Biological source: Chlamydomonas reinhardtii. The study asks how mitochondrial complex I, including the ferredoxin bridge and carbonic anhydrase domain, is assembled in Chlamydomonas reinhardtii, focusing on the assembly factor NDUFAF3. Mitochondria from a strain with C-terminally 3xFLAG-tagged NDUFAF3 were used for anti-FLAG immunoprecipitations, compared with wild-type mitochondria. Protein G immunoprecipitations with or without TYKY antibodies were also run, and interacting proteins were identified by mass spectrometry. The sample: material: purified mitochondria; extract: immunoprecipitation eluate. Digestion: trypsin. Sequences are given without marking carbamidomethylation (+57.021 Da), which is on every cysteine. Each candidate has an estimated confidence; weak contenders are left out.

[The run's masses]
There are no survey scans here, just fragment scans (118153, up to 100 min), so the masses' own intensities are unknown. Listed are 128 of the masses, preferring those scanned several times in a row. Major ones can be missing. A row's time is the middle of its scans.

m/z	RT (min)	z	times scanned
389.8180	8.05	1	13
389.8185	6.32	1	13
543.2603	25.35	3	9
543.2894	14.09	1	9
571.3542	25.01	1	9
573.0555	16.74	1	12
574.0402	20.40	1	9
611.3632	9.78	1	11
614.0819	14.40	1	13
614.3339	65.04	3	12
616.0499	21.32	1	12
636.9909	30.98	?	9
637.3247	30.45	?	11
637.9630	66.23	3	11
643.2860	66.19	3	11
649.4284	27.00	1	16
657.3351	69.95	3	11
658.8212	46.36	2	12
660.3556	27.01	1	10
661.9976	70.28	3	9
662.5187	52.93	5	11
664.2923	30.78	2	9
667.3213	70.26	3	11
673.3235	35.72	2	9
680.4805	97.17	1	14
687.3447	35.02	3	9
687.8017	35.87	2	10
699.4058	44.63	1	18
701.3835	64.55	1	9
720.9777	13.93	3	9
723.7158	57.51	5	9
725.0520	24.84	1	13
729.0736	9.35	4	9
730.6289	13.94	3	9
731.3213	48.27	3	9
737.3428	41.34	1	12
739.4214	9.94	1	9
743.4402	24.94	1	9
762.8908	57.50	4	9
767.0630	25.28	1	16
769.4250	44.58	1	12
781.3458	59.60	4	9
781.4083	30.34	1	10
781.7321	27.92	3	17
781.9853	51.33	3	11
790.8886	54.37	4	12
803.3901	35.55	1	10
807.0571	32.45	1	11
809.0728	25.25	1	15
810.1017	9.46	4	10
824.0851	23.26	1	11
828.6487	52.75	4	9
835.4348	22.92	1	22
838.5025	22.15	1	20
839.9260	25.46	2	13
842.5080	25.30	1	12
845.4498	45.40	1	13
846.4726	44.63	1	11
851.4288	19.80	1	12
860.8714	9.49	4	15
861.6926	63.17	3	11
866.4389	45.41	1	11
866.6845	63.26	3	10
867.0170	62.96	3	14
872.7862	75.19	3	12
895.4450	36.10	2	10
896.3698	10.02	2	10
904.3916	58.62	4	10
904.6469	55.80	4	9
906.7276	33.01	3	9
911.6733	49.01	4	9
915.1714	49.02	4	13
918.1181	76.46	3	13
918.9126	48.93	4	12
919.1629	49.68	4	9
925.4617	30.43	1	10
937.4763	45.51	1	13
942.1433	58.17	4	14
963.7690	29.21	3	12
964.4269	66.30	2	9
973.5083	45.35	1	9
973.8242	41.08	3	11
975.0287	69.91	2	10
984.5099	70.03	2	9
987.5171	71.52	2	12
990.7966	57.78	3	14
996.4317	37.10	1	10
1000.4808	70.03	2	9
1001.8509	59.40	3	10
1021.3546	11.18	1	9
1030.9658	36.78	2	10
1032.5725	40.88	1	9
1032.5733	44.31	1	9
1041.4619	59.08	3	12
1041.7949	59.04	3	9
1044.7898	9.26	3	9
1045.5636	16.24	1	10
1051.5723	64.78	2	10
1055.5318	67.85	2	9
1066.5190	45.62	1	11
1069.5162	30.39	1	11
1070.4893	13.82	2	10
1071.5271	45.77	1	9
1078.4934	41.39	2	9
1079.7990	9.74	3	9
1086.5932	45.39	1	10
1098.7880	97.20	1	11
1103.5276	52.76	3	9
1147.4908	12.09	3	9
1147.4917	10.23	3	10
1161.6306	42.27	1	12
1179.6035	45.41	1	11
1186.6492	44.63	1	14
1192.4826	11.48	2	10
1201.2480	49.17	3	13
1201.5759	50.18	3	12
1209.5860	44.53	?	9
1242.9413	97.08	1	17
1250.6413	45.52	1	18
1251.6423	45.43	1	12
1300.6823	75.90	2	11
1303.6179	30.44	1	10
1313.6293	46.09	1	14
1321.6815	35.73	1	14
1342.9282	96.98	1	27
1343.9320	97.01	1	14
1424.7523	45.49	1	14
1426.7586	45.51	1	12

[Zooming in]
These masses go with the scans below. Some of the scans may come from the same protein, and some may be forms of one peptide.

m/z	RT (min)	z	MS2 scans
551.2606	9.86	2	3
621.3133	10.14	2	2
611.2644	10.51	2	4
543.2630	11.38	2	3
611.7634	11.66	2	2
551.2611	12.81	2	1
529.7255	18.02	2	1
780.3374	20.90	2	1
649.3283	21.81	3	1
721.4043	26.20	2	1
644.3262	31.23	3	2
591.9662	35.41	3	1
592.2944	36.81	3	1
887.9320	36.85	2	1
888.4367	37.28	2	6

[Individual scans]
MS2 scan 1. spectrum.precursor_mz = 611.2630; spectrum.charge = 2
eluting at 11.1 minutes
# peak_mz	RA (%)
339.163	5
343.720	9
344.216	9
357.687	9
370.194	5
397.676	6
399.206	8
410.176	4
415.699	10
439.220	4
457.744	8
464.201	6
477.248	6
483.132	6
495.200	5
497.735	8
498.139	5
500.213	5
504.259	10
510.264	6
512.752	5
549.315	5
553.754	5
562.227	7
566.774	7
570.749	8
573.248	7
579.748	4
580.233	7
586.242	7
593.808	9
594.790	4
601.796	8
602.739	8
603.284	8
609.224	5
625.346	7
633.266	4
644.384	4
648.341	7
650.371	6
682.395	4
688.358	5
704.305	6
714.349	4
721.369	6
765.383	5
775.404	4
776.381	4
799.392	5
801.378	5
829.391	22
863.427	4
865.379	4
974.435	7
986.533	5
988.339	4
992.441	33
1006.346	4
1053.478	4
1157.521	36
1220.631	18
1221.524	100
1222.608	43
What each peak is:
y5	714.35
y5 2+	357.69
y6 +D	829.39
y7 +Y	992.44
b5	609.22
y4-CH4SO	549.32
y7-H2O	974.44
prec-NH3 2+	602.74
prec	1221.52
Rank 1: NDYDTM(ox)YKR, 90%
From: Acetyl-coenzyme A synthetase (CHLRE_07g353450v5, A8JFR9)

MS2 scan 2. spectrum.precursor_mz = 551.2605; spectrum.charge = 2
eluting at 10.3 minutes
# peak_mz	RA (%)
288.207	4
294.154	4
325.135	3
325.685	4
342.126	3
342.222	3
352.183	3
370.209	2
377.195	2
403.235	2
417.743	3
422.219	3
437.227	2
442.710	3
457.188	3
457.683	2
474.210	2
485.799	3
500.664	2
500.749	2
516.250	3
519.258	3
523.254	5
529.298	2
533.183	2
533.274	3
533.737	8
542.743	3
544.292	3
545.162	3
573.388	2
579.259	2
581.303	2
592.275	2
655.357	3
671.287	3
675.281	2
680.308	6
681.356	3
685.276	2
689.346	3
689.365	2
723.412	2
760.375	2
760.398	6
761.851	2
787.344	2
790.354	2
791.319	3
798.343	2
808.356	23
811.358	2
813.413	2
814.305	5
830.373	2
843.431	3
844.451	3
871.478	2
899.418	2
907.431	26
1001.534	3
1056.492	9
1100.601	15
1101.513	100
What each peak is:
y3 +AMR	377.20
y5 +SD	579.26
y6 +T	680.31
y7 +Q	808.36
y8 +V	907.43
b3 +GHV	294.15
b4 +Q	422.22
b5 +T	523.25
y4-H2O	474.21
y7-H2O	790.35
b6-H2O	592.28
prec-NH3 2+	542.74
prec	1101.51
Rank 1: GHVQTSDAMR, 40% / GHM(ox)AANTDIR, 20%
From: Acetyl-coenzyme A synthetase (CHLRE_07g353450v5, A8JFR9), if the peptide is right

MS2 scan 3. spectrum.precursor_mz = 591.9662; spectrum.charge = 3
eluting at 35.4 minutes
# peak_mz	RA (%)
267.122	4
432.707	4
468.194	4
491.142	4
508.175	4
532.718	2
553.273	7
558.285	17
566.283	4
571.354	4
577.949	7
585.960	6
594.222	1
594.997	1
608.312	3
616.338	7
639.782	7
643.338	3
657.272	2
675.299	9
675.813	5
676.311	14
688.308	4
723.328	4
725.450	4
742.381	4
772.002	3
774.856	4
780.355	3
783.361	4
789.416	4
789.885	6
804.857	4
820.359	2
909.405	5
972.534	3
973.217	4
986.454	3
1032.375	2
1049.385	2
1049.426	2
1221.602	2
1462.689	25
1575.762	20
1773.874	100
What each peak is:
y6	820.36
y7 2+ +D	468.19
y8 +N	1049.43
y10 2+ +TK	639.78
y11 2+ +A	675.30
y12 +L	1462.69
y13 +L	1575.76
b7	725.45
y12-NH3 2+	723.33
prec-H2O 3+	585.96
prec	1773.87
Rank 1: TPLLATKNDYDTMYK, 99%
From: Acetyl-coenzyme A synthetase (CHLRE_07g353450v5, A8JFR9)

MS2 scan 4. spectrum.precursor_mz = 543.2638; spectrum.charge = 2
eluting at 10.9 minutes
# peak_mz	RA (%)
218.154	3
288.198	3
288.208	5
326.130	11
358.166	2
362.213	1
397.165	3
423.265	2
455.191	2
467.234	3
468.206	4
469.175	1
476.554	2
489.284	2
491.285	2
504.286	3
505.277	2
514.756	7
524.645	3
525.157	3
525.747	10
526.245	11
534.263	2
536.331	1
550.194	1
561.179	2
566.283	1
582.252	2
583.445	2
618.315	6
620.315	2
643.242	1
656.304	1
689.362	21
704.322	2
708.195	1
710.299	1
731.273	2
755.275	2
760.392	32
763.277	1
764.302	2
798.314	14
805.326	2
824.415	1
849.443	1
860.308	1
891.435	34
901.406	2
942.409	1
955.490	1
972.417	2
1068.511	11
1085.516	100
What each peak is:
y2 +IR	288.21
y4 +TD	504.29
y5 +N	618.32
y6 +A	689.36
y7 +A	760.39
y8 +M	891.44
y9 2+ +H	514.76
b3 +GHM	326.13
b4 +A	397.17
b5 +A	468.21
b6 +N	582.25
b8 +TD	798.31
prec-H2O 2+	534.26
prec	1085.52
Rank 1: GHMAANTDIR, 99%
From: Acetyl-coenzyme A synthetase (CHLRE_07g353450v5, A8JFR9)

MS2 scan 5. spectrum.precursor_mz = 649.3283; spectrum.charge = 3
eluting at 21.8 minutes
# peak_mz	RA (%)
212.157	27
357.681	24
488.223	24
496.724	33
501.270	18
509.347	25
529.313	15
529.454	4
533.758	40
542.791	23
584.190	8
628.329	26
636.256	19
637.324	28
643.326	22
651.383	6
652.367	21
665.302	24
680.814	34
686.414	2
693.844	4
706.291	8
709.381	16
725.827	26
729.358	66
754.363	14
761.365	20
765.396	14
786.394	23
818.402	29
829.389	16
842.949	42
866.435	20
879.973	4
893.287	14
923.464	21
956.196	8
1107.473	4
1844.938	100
What each peak is:
y5 2+	357.68
y6 +D	829.39
y7 2+ +Y	496.72
y8 +D	1107.47
y11 2+ +TKN	725.83
y12 2+ +A	761.37
y15 +PLL	1844.94
y7-NH3 2+	488.22
prec-H2O 3+	643.33
Rank 1: TPLLATKNDYDTM(ox)YKR, 90%
From: Acetyl-coenzyme A synthetase (CHLRE_07g353450v5, A8JFR9)

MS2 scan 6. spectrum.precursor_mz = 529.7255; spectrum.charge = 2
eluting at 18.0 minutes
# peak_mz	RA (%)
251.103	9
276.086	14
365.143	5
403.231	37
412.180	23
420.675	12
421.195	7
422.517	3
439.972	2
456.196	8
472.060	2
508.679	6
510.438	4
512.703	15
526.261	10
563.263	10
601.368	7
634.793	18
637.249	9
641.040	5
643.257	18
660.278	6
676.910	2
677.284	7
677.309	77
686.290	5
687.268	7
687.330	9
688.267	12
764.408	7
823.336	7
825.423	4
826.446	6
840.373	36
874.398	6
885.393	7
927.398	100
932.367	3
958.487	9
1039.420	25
What each peak is:
y3 +LDR	403.23
y4 +C	563.26
y5 +N	677.31
y6 +Y	840.37
y7 +S	927.40
y5-NH3	660.28
y6-NH3	823.34
y6-NH3 2+	412.18
SY internal	251.10
Rank 1: MSYNCLDR, 99%
From: Acetyl-coenzyme A synthetase (CHLRE_07g353450v5, A8JFR9)

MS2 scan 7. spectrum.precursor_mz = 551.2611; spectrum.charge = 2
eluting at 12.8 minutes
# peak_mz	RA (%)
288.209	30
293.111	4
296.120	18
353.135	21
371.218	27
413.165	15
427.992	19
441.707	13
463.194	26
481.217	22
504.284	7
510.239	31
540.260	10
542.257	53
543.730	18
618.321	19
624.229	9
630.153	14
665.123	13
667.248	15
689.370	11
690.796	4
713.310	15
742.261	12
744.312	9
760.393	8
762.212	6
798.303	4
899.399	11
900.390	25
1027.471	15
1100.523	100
Against scan 4, this peptide measures about 15.99 Da heavier. Recurring here: that scan's y2, y4, y5, y6 and y7. Moved by the same mass: scan 4's b4 to 413.17.
What each peak is:
y2 +IR	288.21
y4 +TD	504.28
y5 +N	618.32
y6 +A	689.37
y7 +A	760.39
b4	413.17
y9-NH3	1027.47
prec-H2O 2+	542.26
Rank 1: GHM(ox)AANTDIR, 90%
From: Acetyl-coenzyme A synthetase (CHLRE_07g353450v5, A8JFR9)

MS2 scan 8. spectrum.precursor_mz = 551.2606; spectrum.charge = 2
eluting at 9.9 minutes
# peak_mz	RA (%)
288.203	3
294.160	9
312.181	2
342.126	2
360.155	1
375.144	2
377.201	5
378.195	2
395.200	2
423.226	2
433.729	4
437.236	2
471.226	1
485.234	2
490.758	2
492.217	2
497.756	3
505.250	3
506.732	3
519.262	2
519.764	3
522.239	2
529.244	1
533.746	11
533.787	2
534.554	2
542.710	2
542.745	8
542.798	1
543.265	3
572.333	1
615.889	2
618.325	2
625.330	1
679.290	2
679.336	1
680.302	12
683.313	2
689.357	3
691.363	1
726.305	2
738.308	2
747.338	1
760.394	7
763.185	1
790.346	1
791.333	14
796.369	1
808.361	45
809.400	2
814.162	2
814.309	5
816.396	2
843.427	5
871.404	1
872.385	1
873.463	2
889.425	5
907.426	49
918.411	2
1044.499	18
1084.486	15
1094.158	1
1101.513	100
What each peak is:
y3 +AMR	377.20
y4 +D	492.22
y6 +TS	680.30
y7 +Q	808.36
y8 +V	907.43
y9 +H	1044.50
b3 +GHV	294.16
b8	796.37
y7-H2O	790.35
y7-NH3	791.33
y8-H2O	889.43
b5-H2O	505.25
prec-NH3 2+	542.75
prec	1101.51
Rank 1: GHVQTSDAMR, 90%
From: Acetyl-coenzyme A synthetase (CHLRE_07g353450v5, A8JFR9)

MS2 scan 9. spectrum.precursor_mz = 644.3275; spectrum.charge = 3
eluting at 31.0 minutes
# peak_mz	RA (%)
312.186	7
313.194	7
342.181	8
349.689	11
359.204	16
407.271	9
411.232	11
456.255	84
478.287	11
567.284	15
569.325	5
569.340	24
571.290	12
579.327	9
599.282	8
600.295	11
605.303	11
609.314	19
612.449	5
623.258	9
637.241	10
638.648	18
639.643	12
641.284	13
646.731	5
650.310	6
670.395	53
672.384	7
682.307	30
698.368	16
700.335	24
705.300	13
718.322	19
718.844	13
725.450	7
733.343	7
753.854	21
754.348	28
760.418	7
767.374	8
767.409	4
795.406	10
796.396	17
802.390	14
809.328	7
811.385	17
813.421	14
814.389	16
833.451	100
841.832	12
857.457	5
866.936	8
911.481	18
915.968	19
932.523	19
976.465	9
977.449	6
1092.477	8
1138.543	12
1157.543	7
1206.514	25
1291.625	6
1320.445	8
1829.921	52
What each peak is:
y5	698.37
y5 2+	349.69
y7 +YD	976.47
y9 +N(deam)D	1206.51
y11 2+ +TK	718.32
y12 2+ +A	753.85
y14 2+ +LL	866.94
y15 +P	1829.92
b3 +TPL	312.19
b7	725.45
b13 2+	733.34
b4-H2O	407.27
prec-NH3 3+	638.65
Rank 1: TPLLATKN(deam)DYDTMYKR, 30%
From: Acetyl-coenzyme A synthetase (CHLRE_07g353450v5, A8JFR9), if the peptide is right

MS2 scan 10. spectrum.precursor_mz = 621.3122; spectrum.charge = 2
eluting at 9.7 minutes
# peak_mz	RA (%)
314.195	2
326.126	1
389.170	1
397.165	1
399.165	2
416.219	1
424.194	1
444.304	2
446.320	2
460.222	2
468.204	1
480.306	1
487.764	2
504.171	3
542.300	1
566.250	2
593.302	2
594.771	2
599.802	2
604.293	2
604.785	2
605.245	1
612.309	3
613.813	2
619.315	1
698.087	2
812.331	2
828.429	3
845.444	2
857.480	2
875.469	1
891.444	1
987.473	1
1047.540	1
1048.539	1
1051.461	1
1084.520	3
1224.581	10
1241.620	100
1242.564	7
Against scan 4, the neutral mass is about 156.10 Da heavier. Recurring here: that scan's b3, b4 and b5. Moved by the same mass: that scan's y2 to 444.30 (y3 here), y6 to 845.44 (y7 here), y8 to 1047.54 (y9 here).
What each peak is:
y3 +IRR	444.30
y7	845.44
y9 +MA	1047.54
b3 +GHM	326.13
b4 +A	397.17
b5 +A	468.20
y2-NH3	314.20
y4-NH3	542.30
y7-NH3	828.43
prec-H2O 2+	612.31
prec	1241.62
y9 M+1	1048.54
Rank 1: GHMAANTDIRR, 90%
From: Acetyl-coenzyme A synthetase (CHLRE_07g353450v5, A8JFR9)

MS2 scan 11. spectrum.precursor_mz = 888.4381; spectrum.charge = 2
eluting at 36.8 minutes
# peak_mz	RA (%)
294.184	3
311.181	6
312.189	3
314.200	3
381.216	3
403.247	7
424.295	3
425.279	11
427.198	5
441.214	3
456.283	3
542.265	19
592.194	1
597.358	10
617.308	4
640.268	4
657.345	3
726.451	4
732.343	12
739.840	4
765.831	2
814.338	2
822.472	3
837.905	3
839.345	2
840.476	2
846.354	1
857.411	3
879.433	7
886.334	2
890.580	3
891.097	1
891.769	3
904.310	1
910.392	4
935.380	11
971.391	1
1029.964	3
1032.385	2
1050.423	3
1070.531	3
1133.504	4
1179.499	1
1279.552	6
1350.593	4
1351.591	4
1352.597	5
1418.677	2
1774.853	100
What each peak is:
y3 +MYK	441.21
y4 +T	542.27
y7 +DYD	935.38
y8 +N(deam)	1050.42
y10 +TK	1279.55
y10 2+	640.27
y11 +A	1350.59
y12 2+ +L	732.34
b3 +TPL	312.19
b4 +L	425.28
b6 +AT	597.36
b8 +KN(deam)	840.48
b11 2+ +DYD	617.31
y8-H2O	1032.39
b3-H2O	294.18
b8-H2O	822.47
prec-NH3 2+	879.43
prec	1774.85
y11 M+1	1351.59
y11 M+2	1352.60
Rank 1: TPLLATKN(deam)DYDTMYK at M+1, 80%
From: Acetyl-coenzyme A synthetase (CHLRE_07g353450v5, A8JFR9), if the peptide is right

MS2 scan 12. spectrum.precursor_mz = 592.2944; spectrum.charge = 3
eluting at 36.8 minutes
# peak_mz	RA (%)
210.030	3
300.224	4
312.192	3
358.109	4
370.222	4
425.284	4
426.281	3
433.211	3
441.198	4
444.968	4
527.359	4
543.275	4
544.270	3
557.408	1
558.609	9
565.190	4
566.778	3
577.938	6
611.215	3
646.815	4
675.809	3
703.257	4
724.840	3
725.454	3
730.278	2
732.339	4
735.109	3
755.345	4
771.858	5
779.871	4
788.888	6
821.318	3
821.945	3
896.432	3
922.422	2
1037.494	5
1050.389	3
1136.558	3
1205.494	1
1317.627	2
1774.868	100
What each peak is:
y8	1050.39
y11 2+ +ATK	675.81
y12 2+ +L	732.34
y13 2+ +L	788.89
y14 3+ +P	558.61
b3 +TPL	312.19
b4 +L	425.28
b7 +ATK	725.45
y13-H2O 2+	779.87
b12-NH3	1317.63
b13-NH3 2+	724.84
prec	1774.87
Rank 1: TPLLATKN(deam)DYDTMYK, 30%
From: Acetyl-coenzyme A synthetase (CHLRE_07g353450v5, A8JFR9), if the peptide is right

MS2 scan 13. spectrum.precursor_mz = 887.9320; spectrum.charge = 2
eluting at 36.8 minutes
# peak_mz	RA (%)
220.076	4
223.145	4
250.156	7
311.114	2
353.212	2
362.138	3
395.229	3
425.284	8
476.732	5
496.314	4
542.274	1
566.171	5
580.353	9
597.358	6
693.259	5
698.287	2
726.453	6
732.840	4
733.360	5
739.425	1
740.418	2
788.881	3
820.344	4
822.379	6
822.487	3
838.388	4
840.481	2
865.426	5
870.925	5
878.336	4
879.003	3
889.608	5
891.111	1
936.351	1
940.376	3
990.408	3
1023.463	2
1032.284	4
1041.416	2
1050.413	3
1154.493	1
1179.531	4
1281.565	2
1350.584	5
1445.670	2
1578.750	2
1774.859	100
What each peak is:
y4	542.27
y6 +YD	820.34
y8 +N(deam)D	1050.41
y11 +ATK	1350.58
y13 2+ +LL	788.88
b4	425.28
b5 +A	496.31
b6 +T	597.36
b8 +KN(deam)	840.48
b13 2+	733.36
y12-H2O	1445.67
b8-H2O	822.49
prec	1774.86
Rank 1: TPLLATKN(deam)DYDTMYK, 98%
From: Acetyl-coenzyme A synthetase (CHLRE_07g353450v5, A8JFR9)

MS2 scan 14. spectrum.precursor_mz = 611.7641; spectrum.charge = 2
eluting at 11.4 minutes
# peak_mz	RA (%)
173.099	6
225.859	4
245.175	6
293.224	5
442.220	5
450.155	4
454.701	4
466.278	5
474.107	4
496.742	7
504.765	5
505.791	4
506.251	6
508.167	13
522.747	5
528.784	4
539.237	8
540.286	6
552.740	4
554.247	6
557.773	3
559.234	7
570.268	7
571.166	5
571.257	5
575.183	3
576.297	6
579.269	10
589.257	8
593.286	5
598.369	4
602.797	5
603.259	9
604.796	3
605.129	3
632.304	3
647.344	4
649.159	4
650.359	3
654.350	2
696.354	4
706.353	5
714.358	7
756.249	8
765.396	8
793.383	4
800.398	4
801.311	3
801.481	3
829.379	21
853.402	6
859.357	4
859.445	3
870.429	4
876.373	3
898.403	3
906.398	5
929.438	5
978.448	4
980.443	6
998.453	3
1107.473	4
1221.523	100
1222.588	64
What each peak is:
y3 +YKR	466.28
y5 +TM(ox)	714.36
y6 +D	829.38
y8 +DY	1107.47
y8 2+	554.25
b4	508.17
b6 +TM(ox)	756.25
y5-CH4SO	650.36
y5-H2O	696.35
prec	1221.52
Rank 1: NDYDTM(ox)YKR at M+1, 40%
From: Acetyl-coenzyme A synthetase (CHLRE_07g353450v5, A8JFR9), if the peptide is right

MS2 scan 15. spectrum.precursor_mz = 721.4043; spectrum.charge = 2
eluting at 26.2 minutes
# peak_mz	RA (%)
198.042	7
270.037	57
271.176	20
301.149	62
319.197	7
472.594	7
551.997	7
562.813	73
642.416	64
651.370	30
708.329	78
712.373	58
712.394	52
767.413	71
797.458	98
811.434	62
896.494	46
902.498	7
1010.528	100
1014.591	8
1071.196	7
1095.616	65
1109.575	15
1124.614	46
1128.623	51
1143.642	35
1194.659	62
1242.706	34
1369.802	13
What each peak is:
y3 +ATK	319.20
y6 +PLL	642.42
y9 +DRT	1014.59
y10 +E	1143.64
y11 +V	1242.71
b10	1010.53
b12 +LA	1194.66
prec-H2O 2+	712.39
Rank 1: GAAVEDRTPLLATK, 99%
From: Acetyl-coenzyme A synthetase (CHLRE_07g353450v5, A8JFR9)

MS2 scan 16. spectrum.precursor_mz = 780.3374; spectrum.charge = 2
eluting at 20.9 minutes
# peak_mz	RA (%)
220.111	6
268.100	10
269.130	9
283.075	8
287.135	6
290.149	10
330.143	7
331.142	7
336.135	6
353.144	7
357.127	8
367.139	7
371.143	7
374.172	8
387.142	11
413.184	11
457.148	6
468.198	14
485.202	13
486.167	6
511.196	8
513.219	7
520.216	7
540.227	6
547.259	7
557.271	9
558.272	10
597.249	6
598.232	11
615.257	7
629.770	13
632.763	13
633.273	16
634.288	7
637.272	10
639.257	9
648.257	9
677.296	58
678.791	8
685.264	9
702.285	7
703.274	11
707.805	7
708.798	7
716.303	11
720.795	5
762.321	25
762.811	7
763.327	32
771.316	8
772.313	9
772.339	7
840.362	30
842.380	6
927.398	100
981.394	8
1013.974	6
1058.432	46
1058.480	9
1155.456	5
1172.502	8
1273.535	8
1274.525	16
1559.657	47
Against scan 6, the neutral mass is about 501.22 Da heavier. The peaks in common include scan 6's y5, y6 and y7.
What each peak is:
y2 +DR	290.15
y5 +NCL	677.30
y6 +Y	840.36
y7 +S	927.40
y8 +M	1058.43
y9 +N	1172.50
y10 +T	1273.54
y10 2+	637.27
y12 2+ +GT	716.30
b4	287.14
b7 +TNM	633.27
y9-NH3	1155.46
y11-H2O 2+	678.79
b6-NH3	485.20
b7-H2O	615.26
b8-H2O	702.29
b8-NH3	703.27
prec-H2O 2+	771.32
prec	1559.66
Rank 1: AGGTTNMSYNCLDR, 99%
From: Acetyl-coenzyme A synthetase (CHLRE_07g353450v5, A8JFR9)

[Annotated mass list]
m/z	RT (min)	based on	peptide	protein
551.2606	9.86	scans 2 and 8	GHVQTSDAMR	Acetyl-coenzyme A synthetase (A8JFR9)
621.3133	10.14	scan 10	GHMAANTDIRR	Acetyl-coenzyme A synthetase (A8JFR9)
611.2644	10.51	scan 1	NDYDTM(ox)YKR	Acetyl-coenzyme A synthetase (A8JFR9)
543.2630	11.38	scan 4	GHMAANTDIR	Acetyl-coenzyme A synthetase (A8JFR9)
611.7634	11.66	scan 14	NDYDTM(ox)YKR at M+1 (only a guess)	Acetyl-coenzyme A synthetase (A8JFR9), if the peptide is right
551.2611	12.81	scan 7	GHM(ox)AANTDIR	Acetyl-coenzyme A synthetase (A8JFR9)
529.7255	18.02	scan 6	MSYNCLDR	Acetyl-coenzyme A synthetase (A8JFR9)
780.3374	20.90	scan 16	AGGTTNMSYNCLDR	Acetyl-coenzyme A synthetase (A8JFR9)
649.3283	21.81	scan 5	TPLLATKNDYDTM(ox)YKR	Acetyl-coenzyme A synthetase (A8JFR9)
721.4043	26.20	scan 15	GAAVEDRTPLLATK	Acetyl-coenzyme A synthetase (A8JFR9)
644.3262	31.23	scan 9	TPLLATKN(deam)DYDTMYKR (only a guess)	Acetyl-coenzyme A synthetase (A8JFR9), if the peptide is right
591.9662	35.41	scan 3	TPLLATKNDYDTMYK	Acetyl-coenzyme A synthetase (A8JFR9)
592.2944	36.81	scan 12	TPLLATKN(deam)DYDTMYK (only a guess)	Acetyl-coenzyme A synthetase (A8JFR9), if the peptide is right
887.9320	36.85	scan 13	TPLLATKN(deam)DYDTMYK	Acetyl-coenzyme A synthetase (A8JFR9)
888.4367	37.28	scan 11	TPLLATKN(deam)DYDTMYK at M+1 (uncertain)	Acetyl-coenzyme A synthetase (A8JFR9), if the peptide is right

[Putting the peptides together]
- Scans 1, 3, 4, 5, 6, 7, 8, 10, 13, 15 and 16: 9 peptides of Acetyl-coenzyme A synthetase (CHLRE_07g353450v5, A8JFR9). These scans cover residues 14-36, 62-72, 81-94 and 587-596 of its 667 residues. Scans 2, 9, 11, 12 and 14 may belong here too.